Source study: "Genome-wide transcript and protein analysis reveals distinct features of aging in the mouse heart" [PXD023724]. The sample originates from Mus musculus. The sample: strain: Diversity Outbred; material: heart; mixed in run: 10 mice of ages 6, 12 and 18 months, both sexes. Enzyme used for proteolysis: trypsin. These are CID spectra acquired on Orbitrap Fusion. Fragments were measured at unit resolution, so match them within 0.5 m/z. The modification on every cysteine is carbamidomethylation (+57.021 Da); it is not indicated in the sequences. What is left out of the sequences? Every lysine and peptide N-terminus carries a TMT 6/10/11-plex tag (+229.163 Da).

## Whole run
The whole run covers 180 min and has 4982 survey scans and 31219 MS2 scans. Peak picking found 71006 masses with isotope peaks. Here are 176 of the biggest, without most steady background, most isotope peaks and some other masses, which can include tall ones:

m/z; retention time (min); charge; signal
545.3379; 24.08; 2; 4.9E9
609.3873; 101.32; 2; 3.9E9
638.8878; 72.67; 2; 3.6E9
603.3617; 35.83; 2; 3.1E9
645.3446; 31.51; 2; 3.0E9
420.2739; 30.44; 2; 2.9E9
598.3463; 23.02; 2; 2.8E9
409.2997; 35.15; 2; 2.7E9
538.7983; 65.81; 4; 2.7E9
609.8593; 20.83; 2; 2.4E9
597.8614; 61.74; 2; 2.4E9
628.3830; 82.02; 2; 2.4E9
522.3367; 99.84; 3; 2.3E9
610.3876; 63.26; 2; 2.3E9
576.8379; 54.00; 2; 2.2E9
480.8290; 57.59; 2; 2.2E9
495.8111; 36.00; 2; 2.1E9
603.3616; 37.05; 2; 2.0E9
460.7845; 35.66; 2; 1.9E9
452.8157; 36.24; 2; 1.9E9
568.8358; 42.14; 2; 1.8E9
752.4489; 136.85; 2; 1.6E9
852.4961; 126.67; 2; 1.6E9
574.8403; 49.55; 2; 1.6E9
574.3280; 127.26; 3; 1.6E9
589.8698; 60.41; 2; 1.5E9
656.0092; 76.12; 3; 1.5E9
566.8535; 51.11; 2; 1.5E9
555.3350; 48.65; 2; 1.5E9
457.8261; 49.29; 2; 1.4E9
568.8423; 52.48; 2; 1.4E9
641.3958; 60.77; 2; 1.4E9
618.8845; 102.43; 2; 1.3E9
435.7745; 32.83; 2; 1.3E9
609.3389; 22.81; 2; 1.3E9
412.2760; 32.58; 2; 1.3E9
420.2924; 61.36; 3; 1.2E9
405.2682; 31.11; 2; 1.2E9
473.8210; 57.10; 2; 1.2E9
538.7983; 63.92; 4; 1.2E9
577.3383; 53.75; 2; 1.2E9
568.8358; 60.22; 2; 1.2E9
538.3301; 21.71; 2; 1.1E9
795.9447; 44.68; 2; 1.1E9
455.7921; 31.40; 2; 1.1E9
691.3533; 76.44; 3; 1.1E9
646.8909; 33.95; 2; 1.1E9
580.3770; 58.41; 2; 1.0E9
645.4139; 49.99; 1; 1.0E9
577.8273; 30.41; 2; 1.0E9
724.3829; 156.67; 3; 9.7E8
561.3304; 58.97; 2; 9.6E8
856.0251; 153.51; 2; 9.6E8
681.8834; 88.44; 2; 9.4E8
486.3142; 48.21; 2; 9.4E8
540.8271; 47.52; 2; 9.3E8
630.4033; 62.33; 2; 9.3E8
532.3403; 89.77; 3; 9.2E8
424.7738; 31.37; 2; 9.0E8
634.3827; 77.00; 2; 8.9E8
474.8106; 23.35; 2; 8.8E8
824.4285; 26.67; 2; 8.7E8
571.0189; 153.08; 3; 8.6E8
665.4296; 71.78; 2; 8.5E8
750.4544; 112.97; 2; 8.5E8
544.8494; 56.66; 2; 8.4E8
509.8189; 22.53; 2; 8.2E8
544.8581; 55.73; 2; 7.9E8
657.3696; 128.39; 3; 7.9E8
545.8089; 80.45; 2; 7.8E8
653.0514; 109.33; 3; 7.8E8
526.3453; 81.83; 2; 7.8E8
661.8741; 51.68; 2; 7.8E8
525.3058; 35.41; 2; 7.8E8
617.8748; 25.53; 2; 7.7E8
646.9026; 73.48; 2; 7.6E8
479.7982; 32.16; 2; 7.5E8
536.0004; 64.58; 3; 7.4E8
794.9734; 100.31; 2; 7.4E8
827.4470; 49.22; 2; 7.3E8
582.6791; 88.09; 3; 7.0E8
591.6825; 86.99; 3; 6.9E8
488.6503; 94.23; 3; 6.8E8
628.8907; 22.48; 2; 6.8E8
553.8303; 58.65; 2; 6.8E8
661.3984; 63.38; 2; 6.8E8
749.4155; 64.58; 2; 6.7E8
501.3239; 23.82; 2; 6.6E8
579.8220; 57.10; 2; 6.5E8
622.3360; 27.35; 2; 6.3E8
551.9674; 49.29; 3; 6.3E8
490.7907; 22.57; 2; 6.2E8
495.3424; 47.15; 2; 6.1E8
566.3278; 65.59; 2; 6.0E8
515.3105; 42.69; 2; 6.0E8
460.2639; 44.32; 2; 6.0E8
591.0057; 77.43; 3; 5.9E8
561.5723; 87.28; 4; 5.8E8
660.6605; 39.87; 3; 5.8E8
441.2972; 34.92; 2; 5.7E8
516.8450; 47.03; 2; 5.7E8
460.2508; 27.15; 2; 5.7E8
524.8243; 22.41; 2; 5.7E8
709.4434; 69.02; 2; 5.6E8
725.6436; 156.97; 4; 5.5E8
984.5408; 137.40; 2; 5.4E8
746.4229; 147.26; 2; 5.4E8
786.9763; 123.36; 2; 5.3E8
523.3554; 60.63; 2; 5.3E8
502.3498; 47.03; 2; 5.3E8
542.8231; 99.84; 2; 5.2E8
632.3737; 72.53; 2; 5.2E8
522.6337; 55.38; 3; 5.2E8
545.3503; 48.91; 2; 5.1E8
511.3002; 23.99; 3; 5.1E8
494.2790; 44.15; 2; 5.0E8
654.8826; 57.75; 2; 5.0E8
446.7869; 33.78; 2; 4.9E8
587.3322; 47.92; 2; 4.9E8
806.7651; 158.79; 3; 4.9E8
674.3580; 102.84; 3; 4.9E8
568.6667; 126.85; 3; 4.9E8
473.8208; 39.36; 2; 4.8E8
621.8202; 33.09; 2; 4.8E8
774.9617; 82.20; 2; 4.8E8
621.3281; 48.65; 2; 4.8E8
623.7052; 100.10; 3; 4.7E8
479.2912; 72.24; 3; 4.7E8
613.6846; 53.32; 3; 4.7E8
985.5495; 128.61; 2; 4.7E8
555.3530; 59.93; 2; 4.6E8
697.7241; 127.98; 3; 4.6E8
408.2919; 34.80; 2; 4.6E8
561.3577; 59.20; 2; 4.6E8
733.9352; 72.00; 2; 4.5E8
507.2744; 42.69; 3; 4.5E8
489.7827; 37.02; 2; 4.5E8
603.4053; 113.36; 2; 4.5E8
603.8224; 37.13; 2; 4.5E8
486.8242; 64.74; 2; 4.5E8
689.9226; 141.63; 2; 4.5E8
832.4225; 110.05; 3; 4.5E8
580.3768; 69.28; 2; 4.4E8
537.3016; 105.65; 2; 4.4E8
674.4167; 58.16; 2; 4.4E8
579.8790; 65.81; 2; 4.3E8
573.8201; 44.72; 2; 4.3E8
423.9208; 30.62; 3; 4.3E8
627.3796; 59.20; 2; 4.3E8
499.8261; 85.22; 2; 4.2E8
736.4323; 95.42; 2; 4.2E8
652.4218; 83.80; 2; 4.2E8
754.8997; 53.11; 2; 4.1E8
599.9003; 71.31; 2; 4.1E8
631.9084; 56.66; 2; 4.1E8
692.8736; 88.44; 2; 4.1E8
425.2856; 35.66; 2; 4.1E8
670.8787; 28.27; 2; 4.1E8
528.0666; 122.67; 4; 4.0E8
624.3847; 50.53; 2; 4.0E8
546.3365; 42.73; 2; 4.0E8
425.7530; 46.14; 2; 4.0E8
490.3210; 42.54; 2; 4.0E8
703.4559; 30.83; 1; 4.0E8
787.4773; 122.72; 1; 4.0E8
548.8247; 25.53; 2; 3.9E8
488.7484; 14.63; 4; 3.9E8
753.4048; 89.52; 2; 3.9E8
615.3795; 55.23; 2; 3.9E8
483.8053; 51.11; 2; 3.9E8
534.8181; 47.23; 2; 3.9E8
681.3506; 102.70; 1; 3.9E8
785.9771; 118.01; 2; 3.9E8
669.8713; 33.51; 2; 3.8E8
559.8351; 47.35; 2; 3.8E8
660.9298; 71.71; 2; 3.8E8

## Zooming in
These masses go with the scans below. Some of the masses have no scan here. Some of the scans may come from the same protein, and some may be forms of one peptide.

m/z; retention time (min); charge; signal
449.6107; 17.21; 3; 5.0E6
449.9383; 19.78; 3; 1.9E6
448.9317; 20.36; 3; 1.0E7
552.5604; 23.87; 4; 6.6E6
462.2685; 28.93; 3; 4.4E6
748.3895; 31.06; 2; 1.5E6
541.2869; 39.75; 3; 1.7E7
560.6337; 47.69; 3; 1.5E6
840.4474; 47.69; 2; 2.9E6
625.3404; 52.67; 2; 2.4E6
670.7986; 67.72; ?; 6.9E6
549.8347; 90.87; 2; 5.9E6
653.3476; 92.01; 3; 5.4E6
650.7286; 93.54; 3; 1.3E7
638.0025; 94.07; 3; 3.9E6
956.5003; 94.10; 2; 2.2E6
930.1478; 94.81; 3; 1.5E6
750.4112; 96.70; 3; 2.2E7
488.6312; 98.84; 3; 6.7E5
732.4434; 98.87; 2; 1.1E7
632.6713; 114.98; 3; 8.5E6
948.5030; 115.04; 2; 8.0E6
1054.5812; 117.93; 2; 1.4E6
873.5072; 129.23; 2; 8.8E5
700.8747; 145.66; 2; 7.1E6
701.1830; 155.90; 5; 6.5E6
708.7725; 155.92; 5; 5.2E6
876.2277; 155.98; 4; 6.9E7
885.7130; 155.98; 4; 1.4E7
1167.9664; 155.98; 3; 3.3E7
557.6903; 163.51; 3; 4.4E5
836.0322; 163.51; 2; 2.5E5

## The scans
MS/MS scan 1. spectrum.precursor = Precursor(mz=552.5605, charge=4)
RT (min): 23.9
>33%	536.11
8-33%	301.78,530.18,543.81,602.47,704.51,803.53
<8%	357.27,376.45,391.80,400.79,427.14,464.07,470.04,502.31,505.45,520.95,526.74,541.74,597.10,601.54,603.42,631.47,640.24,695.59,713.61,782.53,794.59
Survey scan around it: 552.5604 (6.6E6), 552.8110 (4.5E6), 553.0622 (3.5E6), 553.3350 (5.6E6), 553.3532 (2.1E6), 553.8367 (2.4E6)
Identified fragments: y1 +K (376.45), y2 +E (505.45), y3 +P (602.47), y3^2 (301.78), y5^2 +PT (400.79), y8^2 +ASQ (543.81), b10^2 (704.51), b12^2 +PT (803.53), b12^3 (536.11), b10-H2O^2 (695.59), b12-H2O^3 (530.18), y3+i (603.42)
Shortlist:
1. LRVEHEQASQPTPEK (99%)

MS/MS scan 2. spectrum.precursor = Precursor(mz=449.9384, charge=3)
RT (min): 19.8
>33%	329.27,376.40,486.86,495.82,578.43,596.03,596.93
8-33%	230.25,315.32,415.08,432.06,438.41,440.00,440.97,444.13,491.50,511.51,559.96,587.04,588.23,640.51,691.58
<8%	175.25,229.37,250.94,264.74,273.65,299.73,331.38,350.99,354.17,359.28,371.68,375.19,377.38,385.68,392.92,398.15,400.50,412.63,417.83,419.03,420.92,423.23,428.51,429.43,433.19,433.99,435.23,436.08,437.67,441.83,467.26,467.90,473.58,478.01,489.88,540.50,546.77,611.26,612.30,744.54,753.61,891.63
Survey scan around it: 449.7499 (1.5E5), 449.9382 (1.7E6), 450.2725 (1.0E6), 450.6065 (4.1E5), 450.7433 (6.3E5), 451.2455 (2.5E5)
Identified fragments: y1 +K (376.40), y2 +D (491.50), y3 +S (578.43), y4 +L (691.58), y6 +AE (891.63), b4^2 (329.27), b7^2 +LSD (486.86), b3-NH3 (511.51), b4-NH3 (640.51), prec-H2O^3 (444.13), y1+i (377.38)
Shortlist:
1. ARAELSDK (99%)

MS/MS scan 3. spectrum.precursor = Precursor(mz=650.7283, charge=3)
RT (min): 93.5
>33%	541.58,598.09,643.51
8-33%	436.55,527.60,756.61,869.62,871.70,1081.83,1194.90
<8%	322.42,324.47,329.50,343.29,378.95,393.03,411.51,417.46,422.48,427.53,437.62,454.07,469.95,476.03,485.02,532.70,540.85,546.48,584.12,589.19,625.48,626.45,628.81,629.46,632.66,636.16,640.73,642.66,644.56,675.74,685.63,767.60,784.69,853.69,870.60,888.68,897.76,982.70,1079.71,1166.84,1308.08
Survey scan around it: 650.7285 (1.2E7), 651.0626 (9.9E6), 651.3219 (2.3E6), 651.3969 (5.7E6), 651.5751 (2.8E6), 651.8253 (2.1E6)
Identified fragments: y3 +NQR (417.46), y4 +E (546.48), y5 +P (643.51), y5^2 (322.42), y6^2 +I (378.95), y7 +L (869.62), y8 +I (982.70), y9 +P (1079.71), y10 +S (1166.84), y10^2 (584.12), b4 (685.63), b5 +V (784.69), b5^2 (393.03), b6 +S (871.70), b6^2 (436.55), b7^2 +P (485.02), b8 +I (1081.83), b8^2 (541.58), b9 +L (1194.90), b9^2 (598.09), b10 +I (1308.08), y5-NH3 (626.45), b6-H2O (853.69), b7-H2O^2 (476.03), y6 or a5 (756.61), y5+i (644.56), y7+i (870.60)
Shortlist:
1. RSIVVSPILIPENQR (99%)

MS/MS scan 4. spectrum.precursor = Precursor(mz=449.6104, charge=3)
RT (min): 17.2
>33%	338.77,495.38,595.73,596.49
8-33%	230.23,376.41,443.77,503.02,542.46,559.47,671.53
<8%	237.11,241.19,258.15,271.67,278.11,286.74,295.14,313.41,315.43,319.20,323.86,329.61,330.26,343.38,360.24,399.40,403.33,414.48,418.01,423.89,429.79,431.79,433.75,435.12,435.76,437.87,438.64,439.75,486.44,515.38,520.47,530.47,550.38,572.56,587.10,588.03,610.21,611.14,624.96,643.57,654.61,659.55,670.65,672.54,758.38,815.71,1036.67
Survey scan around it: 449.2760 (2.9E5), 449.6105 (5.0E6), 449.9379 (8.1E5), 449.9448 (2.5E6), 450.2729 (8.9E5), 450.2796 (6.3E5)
Identified fragments: y1 +K (376.41), y4^2 +SGR (338.77), y7^2 +AQE (503.02), b1 +L (343.38), b2 +A (414.48), b3 +Q (542.46), b4 +E (671.53), b7^2 +SGR (486.44), y2-NH3 (515.38), y3-NH3 (572.56), y4-NH3 (659.55), prec-H2O^3 (443.77), b4+i (672.54)
Shortlist:
1. LAQESGRK (99%)

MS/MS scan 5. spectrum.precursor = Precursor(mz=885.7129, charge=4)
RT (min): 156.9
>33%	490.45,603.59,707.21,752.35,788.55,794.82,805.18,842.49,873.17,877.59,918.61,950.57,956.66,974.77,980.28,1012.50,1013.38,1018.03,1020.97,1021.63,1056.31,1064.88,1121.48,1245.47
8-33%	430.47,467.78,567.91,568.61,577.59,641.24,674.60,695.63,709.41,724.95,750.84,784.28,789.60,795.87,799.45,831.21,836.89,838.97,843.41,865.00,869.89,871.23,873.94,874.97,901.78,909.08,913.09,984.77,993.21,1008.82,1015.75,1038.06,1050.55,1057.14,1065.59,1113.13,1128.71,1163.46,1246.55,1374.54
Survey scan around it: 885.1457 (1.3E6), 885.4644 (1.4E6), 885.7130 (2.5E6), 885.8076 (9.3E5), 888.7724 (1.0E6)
Identified fragments: y2 +NK (490.45), y3 +I (603.59), y4 +A (674.60), y5 +N (788.55), y6 +L (901.78), y7 +N (1015.75), y8 +I (1128.71), y17^2 (1020.97), y18^2 +S (1064.88), y19^2 +L (1121.48), y21^2 +TF (1245.47), b2 +TV (430.47), b5 +PPA (695.63), b6 +V (794.82), b21^2 (1163.46), y5+i (789.60)
Shortlist:
1. TVPPAVTGVTFLSGGQSEEEASINLNAINK and a calcium ion in place of two protons (+37.947 Da), position not fixed by the fragments (40%)

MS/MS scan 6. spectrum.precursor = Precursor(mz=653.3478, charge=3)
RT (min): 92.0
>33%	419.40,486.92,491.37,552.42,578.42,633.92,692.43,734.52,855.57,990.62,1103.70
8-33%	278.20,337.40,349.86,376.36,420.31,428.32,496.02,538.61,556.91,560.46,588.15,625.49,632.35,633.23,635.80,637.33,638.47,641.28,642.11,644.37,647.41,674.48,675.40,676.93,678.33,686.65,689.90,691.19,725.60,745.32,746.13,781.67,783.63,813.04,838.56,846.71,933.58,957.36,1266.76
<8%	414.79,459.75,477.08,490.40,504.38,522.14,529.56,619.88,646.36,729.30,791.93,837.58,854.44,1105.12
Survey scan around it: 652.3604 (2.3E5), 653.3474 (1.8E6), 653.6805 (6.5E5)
Identified fragments: y1 +K (376.36), y2 +D (491.37), y3 +S (578.42), y4 +N (692.43), y5 +Y (855.57), y5^2 (428.32), y8^2 +SGI (556.91), b2 +WI (529.56), b3 +D (644.37), b6 +TTS (933.58), b7 +G (990.62), b7^2 (496.02), b8 +I (1103.70), b8^2 (552.42), b9 +Y (1266.76), b9^2 (633.92), b10^2 +N (691.19), b11^2 +S (734.52), b12^2 +D (791.93), y3-H2O (560.46), y4-H2O (674.48), y4-NH3 (675.40), y5-H2O (837.58), y7-H2O^2 (504.38), b7-H2O^2 (486.92), b11-H2O^2 (725.60), prec-H2O^3 (647.41)
Shortlist:
1. WIDTTSGIYNSDK (99%)

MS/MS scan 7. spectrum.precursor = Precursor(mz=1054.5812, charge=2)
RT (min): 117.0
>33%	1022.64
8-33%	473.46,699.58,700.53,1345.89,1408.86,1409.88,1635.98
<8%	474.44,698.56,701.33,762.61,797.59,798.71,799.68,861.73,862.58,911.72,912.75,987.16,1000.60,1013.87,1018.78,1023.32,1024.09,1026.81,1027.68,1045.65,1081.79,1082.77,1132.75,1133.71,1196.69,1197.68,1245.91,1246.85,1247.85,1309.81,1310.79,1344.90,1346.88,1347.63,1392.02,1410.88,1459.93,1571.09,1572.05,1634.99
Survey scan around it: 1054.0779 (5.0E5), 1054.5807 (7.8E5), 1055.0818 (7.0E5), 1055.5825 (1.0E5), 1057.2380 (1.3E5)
Identified fragments: -
Shortlist: unassigned

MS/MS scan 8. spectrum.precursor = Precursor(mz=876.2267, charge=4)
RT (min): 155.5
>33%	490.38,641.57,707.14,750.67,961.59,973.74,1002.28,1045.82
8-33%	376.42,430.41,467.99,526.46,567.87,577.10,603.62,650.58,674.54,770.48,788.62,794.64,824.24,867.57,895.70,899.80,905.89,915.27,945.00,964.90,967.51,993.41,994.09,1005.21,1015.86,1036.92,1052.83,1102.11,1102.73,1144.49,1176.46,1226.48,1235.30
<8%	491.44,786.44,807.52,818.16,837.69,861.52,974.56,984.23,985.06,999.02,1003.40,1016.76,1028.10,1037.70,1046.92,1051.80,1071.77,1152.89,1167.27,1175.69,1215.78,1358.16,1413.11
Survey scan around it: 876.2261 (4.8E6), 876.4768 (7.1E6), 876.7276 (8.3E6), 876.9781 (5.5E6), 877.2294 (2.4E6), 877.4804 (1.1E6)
Identified fragments: y1 +K (376.42), y2 +N (490.38), y3 +I (603.62), y4 +A (674.54), y5 +N (788.62), y7 +NL (1015.86), y9 +SI (1215.78), y13^2 (837.69), y15^2 +QS (945.00), y16^2 +G (973.74), y17^2 +G (1002.28), y18^2 +S (1045.82), y19^2 +L (1102.11), y20^2 +F (1175.69), y21^2 +T (1226.48), b2 +TV (430.41), b6 (794.64), b7 +T (895.70), b9 +GV (1051.80), b9^2 (526.46), b10 +T (1152.89), b10^2 (577.10), b11^2 +F (650.58), b12 +L (1413.11), b12^2 (707.14), b13^2 +S (750.67), b15^2 +GG (807.52), b17^2 +QS (915.27), b21^2 (1144.49), b23-H2O^2 (1235.30), y2+i (491.44), y7+i (1016.76)
Shortlist:
1. TVPPAVTGVTFLSGGQSEEEASINLNAINK (99%)

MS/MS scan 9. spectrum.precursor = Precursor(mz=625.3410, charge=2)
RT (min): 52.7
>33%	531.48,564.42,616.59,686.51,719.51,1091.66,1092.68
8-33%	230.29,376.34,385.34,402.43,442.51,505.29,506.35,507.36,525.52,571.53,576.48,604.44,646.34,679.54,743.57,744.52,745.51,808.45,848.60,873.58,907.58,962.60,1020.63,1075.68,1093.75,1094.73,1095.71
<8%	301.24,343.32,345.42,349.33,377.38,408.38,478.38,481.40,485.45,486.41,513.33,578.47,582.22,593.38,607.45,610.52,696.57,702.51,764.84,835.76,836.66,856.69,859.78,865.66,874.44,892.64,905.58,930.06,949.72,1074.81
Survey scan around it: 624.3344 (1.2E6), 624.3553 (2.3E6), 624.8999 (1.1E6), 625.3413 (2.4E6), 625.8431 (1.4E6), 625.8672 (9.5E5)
Identified fragments: y3 +NIR (402.43), y4 +E (531.48), y5 +D (646.34), y6 +V (745.51), y7 +Q (873.58), b1 +F (377.38), b2 +Q (505.29), b3 +V (604.44), b4 +D (719.51), b5 +E (848.60), b6 +N (962.60), b7 +I (1075.68), y3-NH3 (385.34), y4-H2O (513.33), b4-NH3 (702.51), a1 (349.33), a3 (576.48), prec-H2O^2 (616.59), y7+i (874.44)
Shortlist:
1. FQVDENIR (99%)

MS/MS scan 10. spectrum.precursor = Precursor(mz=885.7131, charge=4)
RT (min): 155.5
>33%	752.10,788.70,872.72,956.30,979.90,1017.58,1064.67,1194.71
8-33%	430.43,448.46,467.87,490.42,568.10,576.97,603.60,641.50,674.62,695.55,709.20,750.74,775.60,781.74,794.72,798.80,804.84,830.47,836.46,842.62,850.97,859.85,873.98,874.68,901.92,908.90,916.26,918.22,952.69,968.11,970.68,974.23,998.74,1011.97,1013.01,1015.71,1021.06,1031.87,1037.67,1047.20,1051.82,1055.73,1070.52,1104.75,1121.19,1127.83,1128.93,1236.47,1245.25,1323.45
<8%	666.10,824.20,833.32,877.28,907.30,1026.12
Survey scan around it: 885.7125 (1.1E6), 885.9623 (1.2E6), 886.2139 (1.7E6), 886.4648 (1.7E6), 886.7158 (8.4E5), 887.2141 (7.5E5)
Compared with scan 8, this peptide measures about 37.95 Da heavier. Recurring here: scan 8's b2, b6, b9, y2, y3, y4, y5 and y7. Moved by the same mass, divided by the ion's charge: that scan's y17^2 to 1021.06, y18^2 to 1064.67, y19^2 to 1121.19, y20^2 to 1194.71, y21^2 to 1245.25.
Identified fragments: y2 +NK (490.42), y3 +I (603.60), y4 +A (674.62), y5 +N (788.70), y7 +NL (1015.71), y17^2 (1021.06), y18^2 +S (1064.67), y19^2 +L (1121.19), y20^2 +F (1194.71), y21^2 +T (1245.25), y23^2 +GV (1323.45), b2 +TV (430.43), b5 +PPA (695.55), b6 +V (794.72), b8 +TG (952.69), b9 +V (1051.82), b18^2 (979.90), b20^2 +E(ca)E (1127.83), y7-NH3 (998.74), b15-H2O^2 (798.80)
Shortlist:
1. TVPPAVTGVTFLSGGQSEEEASINLNAINK plus a calcium ion in place of two protons (+37.947 Da), site not determined (90%)

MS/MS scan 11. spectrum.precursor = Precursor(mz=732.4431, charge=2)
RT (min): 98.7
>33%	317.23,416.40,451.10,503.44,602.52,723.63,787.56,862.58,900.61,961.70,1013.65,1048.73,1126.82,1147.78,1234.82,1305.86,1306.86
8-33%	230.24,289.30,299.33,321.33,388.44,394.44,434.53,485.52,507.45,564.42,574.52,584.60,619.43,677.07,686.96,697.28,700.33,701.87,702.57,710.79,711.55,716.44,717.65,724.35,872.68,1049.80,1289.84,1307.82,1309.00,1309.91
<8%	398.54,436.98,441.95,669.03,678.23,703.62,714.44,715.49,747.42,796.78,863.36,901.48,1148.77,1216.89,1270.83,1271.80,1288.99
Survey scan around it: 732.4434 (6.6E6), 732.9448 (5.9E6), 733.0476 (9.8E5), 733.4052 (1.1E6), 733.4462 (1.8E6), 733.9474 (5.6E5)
Identified fragments: y4 (564.42), y7 +QGI (862.58), y8 +V (961.70), y9 +S (1048.73), y10 +V (1147.78), b1 +S (317.23), b2 +V (416.40), b3 +S (503.44), b4 +V (602.52), b6 +QG (787.56), b7 +I (900.61), b8 +I (1013.65), b9 +I (1126.82), b10 +Y (1289.84), y2-NH3 (321.33), b2-H2O (398.54), b3-H2O (485.52), b4-H2O (584.60), a1 (289.30), a2 (388.44), a5 (702.57), y10^2 or a4 (574.52), prec-H2O^2 (723.63), prec-NH3^2 (724.35), b7+i (901.48), y9+i (1049.80), y10+i (1148.77)
Shortlist:
1. SVSVQGIIIYR (99%)

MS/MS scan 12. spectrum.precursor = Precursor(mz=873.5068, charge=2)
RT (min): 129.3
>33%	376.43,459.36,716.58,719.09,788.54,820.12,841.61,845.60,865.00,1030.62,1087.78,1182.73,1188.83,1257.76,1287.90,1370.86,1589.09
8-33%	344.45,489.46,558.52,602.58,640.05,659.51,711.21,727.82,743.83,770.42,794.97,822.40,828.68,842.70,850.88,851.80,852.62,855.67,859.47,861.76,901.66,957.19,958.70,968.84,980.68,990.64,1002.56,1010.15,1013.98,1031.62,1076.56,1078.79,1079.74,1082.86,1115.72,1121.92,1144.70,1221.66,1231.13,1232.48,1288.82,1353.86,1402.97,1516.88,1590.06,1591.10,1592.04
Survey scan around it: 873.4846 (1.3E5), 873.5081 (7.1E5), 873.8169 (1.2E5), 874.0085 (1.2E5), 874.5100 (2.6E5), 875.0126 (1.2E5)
Identified fragments: y1 +K (376.43), y2 +I (489.46), y3 +L (602.58), y4 +N (716.58), y5 +E (845.60), y6 +L (958.70), y7 +E (1087.78), y8 +T (1188.83), y9 +V (1287.90), y10 +D (1402.97), b1 +N (344.45), b2 +D (459.36), b3 +V (558.52), b4 +T (659.51), b5 +E (788.54), b6 +L (901.66), b7 +E (1030.62), b8 +N (1144.70), b9 +L (1257.76), b10 +I (1370.86), b5-H2O (770.42), b10-NH3 (1353.86), b7+i (1031.62), y9+i (1288.82)
Shortlist:
1. NDVTELENLIK (99%)

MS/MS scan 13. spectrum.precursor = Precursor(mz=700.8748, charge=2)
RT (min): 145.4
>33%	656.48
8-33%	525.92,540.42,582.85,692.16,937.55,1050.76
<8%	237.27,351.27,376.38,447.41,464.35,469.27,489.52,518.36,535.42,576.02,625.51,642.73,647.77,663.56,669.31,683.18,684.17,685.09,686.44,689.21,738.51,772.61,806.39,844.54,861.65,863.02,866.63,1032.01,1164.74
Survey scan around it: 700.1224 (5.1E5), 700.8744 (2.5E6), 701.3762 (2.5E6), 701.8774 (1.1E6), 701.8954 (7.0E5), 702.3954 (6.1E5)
Identified fragments: y2 +FA (237.27), y3 +N (351.27), y4 +L (464.35), y8 (861.65), b2 +YF (540.42), b4 +PT (738.51), b5 +Q (866.63), b6 +A (937.55), b7 +L (1050.76), b8 +N (1164.74), y4-NH3 (447.41), prec-H2O^2 (692.16)
Shortlist:
1. YFPTQALNFA (99%)

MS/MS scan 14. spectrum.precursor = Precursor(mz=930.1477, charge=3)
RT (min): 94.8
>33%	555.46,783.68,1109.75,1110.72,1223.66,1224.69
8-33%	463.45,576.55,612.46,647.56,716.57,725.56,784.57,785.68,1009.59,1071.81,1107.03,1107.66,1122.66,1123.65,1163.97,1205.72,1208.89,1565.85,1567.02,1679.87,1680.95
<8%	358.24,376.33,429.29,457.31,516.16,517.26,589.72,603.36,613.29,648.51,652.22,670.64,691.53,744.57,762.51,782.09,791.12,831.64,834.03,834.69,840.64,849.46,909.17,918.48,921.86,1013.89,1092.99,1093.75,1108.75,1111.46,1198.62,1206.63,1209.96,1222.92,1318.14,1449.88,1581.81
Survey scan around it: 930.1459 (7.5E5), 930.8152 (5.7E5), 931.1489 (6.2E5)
Identified fragments: y1 +K (376.33), y2 +S (463.45), y3 +I (576.55), y4 +A (647.56), y5 +H (784.57), y8 +PEV (1109.75), y8^2 (555.46), y9 +V (1208.89), y12 +PEM (1565.85), y12^2 (783.68), y13^2 +T (834.03), y21^2 (1222.92), b5 (691.53), b6 +A (762.51), b7 +S (849.46), b8 +C (1009.59), b9 +L (1122.66), b10 +T (1223.66), b10^2 (612.46), b12 +PE (1449.88), b12^2 (725.56), b13^2 +M (791.12), b14 +V (1679.87), b14^2 (840.64), b18^2 (1071.81), b19^2 +A (1107.03), b20^2 +I (1163.97), b6-H2O (744.57), b10-H2O (1205.72), b12-H2O^2 (716.57), y4+i (648.51), y5+i (785.68), y8+i (1110.72), b9+i (1123.65), b10-H2O+i (1206.63), y9+i (1209.96), b10+i (1224.69), y12+i (1567.02), b14+i (1680.95)
Shortlist:
1. DTASSASCLTPEMVPEVHAISK (99%)

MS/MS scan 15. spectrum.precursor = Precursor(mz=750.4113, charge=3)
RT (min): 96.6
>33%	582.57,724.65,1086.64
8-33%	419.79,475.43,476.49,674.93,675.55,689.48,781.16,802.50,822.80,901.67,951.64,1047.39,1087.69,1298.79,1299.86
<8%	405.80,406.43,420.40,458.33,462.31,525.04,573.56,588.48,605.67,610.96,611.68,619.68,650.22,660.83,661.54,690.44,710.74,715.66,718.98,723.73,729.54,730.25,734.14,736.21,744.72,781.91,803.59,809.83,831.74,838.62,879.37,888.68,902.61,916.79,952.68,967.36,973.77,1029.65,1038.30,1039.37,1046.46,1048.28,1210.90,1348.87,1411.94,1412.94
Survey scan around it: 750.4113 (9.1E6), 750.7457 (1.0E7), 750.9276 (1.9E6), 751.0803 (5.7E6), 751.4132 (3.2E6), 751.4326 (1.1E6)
Identified fragments: -
Shortlist: unassigned

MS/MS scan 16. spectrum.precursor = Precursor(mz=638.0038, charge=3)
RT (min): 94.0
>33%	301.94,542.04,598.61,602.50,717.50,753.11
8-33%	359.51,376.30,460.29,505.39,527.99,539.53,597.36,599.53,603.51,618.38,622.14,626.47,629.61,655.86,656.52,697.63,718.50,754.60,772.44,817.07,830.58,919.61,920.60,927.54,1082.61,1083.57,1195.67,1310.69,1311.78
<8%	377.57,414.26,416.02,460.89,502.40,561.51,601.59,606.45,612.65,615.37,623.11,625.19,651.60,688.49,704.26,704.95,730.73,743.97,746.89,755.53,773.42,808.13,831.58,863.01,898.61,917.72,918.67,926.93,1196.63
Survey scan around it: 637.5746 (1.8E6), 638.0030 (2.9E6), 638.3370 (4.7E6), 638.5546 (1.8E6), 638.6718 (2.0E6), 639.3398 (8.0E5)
Identified fragments: y1 +K (376.30), y2 +E (505.39), y3 +P (602.50), y3^2 (301.94), y4 +D (717.50), y4^2 (359.51), y5 +I (830.58), y5^2 (416.02), b2 +PS (414.26), b5 +PNM(ox) (772.44), b6 +F (919.61), b6^2 (460.29), b7 +Y (1082.61), b7^2 (542.04), b8 +I (1195.67), b8^2 (598.61), b9 +D (1310.69), b9^2 (655.86), y3+i (603.51), y4+i (718.50), b5+i (773.42), y5+i (831.58), b6+i (920.60), b7+i (1083.57), b8+i (1196.63), b9+i (1311.78)
Shortlist:
1. PSPNM(ox)FYIDPEK (95%)

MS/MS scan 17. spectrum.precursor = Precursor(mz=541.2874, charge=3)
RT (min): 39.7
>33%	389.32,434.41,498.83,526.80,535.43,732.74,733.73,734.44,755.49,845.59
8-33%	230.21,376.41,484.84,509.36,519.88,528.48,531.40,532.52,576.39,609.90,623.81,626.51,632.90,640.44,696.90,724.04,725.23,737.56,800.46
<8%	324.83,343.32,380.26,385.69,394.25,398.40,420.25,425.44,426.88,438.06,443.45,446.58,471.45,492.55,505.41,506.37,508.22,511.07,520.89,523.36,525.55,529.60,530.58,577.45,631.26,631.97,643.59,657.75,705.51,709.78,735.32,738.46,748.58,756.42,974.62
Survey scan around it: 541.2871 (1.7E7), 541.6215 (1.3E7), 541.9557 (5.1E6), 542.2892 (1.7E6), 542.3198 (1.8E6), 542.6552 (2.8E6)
Identified fragments: -
Shortlist: no reliable match

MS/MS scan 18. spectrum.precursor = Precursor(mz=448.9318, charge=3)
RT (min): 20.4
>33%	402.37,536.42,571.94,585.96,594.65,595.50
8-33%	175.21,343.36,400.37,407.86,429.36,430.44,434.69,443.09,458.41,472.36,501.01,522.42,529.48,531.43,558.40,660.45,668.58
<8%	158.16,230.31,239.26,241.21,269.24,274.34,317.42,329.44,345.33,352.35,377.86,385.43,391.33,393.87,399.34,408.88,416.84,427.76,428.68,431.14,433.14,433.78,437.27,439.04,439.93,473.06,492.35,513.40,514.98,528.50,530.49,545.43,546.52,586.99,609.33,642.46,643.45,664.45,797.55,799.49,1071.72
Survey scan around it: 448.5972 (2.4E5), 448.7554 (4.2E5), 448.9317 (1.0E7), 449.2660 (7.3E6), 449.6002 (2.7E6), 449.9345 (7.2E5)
Identified fragments: y1 +R (175.21), y2 +V (274.34), y3 +A (345.33), y4 +G (402.37), y5 +E (531.43), y6 +E (660.45), y8^2 +VR (458.41), y9^2 +I (514.98), b1 +S (317.42), b2 +I (430.44), b3 +V (529.48), b4^2 +R (343.36), b5^2 +E (407.86), b6^2 +E (472.36), b7^2 +G (501.01), b8 +A (1071.72), b8^2 (536.42), b9^2 +V (585.96), y1-NH3 (158.16), y5-H2O (513.40), y6-H2O (642.46), y7-NH3 (799.49), b4-NH3 (668.58), b5-NH3 (797.55), prec-H2O^3 (443.09), b3+i (530.49)
Shortlist:
1. SIVREEGAVR (99%)

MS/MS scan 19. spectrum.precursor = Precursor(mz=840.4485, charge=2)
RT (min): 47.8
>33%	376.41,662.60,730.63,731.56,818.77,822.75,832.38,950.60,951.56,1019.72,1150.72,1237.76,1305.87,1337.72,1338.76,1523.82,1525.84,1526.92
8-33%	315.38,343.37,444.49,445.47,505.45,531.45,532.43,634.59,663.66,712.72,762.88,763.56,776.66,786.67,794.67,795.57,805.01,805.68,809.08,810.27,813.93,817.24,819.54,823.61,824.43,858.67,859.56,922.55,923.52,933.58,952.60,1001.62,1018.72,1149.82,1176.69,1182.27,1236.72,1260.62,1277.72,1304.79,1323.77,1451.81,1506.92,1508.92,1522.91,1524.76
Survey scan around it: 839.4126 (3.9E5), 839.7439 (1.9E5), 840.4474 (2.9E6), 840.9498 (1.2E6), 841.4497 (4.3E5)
Identified fragments: y1 +K (376.41), y2 +E (505.45), y4 +PQ (730.63), y5 +Q (858.67), y6 +C (1018.72), y7 +M (1149.82), y8 +S (1236.72), y9 +T (1337.72), b1 +L (343.37), b2 +T (444.49), b3 +S (531.45), b4 +M (662.60), b6 +CQ (950.60), b9 +PQE (1304.79), b6-NH3 (933.58), a1 (315.38), a4 (634.59), b4+i (663.66)
Shortlist:
1. LTSMCQPQEK (99%)

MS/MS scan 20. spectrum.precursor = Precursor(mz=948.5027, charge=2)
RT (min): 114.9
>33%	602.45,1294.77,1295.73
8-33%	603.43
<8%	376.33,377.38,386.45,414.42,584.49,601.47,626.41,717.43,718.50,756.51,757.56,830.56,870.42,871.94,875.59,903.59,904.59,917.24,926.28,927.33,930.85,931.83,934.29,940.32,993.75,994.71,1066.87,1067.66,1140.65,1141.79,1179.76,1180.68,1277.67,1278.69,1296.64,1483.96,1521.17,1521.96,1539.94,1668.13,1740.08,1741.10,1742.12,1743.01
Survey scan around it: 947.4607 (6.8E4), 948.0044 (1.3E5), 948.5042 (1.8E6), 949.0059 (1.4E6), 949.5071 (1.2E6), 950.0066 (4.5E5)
Relative to scan 16, this peptide measures about 16.00 Da lighter. The peaks in common include that scan's y1, y3, y4 and y5. Shifted by that mass: scan 16's b5 to 756.51, b6 to 903.59, b8 to 1179.76, b9 to 1294.77.
Identified fragments: y1 +K (376.33), y3 +PE (602.45), y4 +D (717.43), y5 +I (830.56), b5 (756.51), b6 +F (903.59), b8 +YI (1179.76), b9 +D (1294.77), b9-NH3 (1277.67), y1+i (377.38), y3+i (603.43), y4+i (718.50), b5+i (757.56), b6+i (904.59)
Shortlist:
1. PSPNMFYIDPEK (99%)

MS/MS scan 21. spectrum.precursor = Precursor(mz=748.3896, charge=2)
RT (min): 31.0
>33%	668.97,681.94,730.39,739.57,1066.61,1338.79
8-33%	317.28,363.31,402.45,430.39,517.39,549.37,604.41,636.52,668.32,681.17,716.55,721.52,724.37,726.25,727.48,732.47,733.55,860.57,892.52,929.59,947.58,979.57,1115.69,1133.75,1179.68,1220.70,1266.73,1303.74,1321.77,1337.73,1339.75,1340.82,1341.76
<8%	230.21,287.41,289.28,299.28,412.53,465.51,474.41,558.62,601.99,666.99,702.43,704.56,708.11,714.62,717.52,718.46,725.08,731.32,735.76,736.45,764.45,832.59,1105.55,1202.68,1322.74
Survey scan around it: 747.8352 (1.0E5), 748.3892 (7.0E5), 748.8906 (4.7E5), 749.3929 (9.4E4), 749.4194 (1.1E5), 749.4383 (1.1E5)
Identified fragments: y3 +STR (363.31), y4 +W (549.37), y5 +S (636.52), y6 +Q (764.45), y7 +Q (892.52), y8 +S (979.57), y9 +S (1066.61), y10 +L (1179.68), b1 +S (317.28), b2 +L (430.39), b3 +S (517.39), b4 +S (604.41), b5 +Q (732.47), b6 +Q (860.57), b7 +S (947.58), b8 +W (1133.75), b9 +S (1220.70), b10 +T (1321.77), b5-H2O (714.62), b7-H2O (929.59), b8-H2O (1115.69), b9-H2O (1202.68), b10-H2O (1303.74), a1 (289.28), a2 (402.45), a5 (704.56), a6 (832.59), prec-H2O^2 (739.57), b10+i (1322.74)
Shortlist:
1. SLSSQQSWSTR (99%)

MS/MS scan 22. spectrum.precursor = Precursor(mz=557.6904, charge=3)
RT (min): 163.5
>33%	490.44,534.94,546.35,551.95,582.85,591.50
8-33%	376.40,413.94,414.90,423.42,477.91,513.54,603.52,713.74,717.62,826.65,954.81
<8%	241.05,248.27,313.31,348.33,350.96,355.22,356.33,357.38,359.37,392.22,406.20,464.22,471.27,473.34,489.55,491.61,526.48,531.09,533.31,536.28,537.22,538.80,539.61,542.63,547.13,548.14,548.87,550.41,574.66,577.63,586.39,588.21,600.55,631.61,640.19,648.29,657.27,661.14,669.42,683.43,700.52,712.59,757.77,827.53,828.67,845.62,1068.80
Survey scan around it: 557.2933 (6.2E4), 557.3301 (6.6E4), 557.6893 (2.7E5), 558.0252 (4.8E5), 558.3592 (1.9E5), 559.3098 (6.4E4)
Identified fragments: y1 +K (376.40), y2 +N (490.44), y3 +L (603.52), y4 +N (717.62), y5 +Q (845.62), y5^2 (423.42), b3 +ALV (513.54), b4 +S (600.55), b5 +L (713.74), b5^2 (357.38), b6 +L (826.65), b6^2 (413.94), b7 +Q (954.81), b7^2 (477.91), b8 +N (1068.80), b8^2 (534.94), b9^2 +L (591.50), y4-NH3 (700.52), b9-H2O^2 (582.85), prec-H2O^3 (551.95), y2+i (491.61), b6+i (827.53)
Shortlist:
1. ALVSLLQNLNK (99%)

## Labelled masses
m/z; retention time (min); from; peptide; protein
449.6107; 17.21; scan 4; LAQESGRK; Idh3g
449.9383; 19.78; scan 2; ARAELSDK; Myh11
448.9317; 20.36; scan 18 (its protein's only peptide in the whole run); SIVREEGAVR; Slc25a42 (rests on one peptide)
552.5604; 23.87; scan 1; LRVEHEQASQPTPEK; Dtna
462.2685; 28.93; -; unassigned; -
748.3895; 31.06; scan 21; SLSSQQSWSTR; Lmo7
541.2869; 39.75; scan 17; unassigned; -
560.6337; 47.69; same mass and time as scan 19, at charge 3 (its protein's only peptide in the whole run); LTSMCQPQEK; Fbxo40 (rests on one peptide)
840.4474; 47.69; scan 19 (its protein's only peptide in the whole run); LTSMCQPQEK; Fbxo40 (rests on one peptide)
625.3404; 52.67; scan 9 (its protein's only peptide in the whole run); FQVDENIR; Itfg2 (rests on one peptide)
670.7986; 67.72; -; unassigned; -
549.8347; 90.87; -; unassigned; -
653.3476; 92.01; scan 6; WIDTTSGIYNSDK; Lmo7
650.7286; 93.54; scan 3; RSIVVSPILIPENQR; Cdh13
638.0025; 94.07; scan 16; PSPNM(ox)FYIDPEK; Cdh13
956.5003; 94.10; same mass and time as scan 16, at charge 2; PSPNM(ox)FYIDPEK; Cdh13
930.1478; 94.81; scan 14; DTASSASCLTPEMVPEVHAISK; Dglucy
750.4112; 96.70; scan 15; unassigned; -
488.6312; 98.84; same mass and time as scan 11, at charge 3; SVSVQGIIIYR; Slc25a4
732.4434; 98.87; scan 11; SVSVQGIIIYR; Slc25a4
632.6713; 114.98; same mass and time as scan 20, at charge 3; PSPNMFYIDPEK; Cdh13
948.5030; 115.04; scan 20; PSPNMFYIDPEK; Cdh13
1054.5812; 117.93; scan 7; unassigned; -
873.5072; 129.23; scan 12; NDVTELENLIK; Sfr1
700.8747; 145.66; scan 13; YFPTQALNFA; Slc25a4 (or a close relative)
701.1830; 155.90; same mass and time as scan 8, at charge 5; TVPPAVTGVTFLSGGQSEEEASINLNAINK; Aldoa
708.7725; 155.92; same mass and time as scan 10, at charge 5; TVPPAVTGVTFLSGGQSEEEASINLNAINK with a calcium ion in place of two protons (+37.947 Da) (unlocalised); Aldoa
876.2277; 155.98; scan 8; TVPPAVTGVTFLSGGQSEEEASINLNAINK; Aldoa
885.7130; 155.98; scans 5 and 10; TVPPAVTGVTFLSGGQSEEEASINLNAINK plus a calcium ion in place of two protons (+37.947 Da), site not determined; Aldoa
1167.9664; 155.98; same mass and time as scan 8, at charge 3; TVPPAVTGVTFLSGGQSEEEASINLNAINK; Aldoa
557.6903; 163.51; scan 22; ALVSLLQNLNK; Cdh13
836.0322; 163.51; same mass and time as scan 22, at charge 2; ALVSLLQNLNK; Cdh13

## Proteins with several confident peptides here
- Scans 3, 16, 20 and 22: 3 peptides of Cadherin-13 (Cdh13, Q9WTR5). These scans cover residues 138-152, 294-305 and 642-652 of its 714 residues.
- Scans 6 and 21: 2 peptides of LIM domain only 7 (Lmo7, A0AAQ4VMW3). These scans cover residues 871-881 and 1128-1140 of its 1713 residues.
- Scans 11 and 13: 2 peptides of ADP/ATP translocase 1 (Slc25a4, P48962). These scans cover residues 81-90 and 178-188 of its 298 residues. 1 of the peptides could also come from a close relative.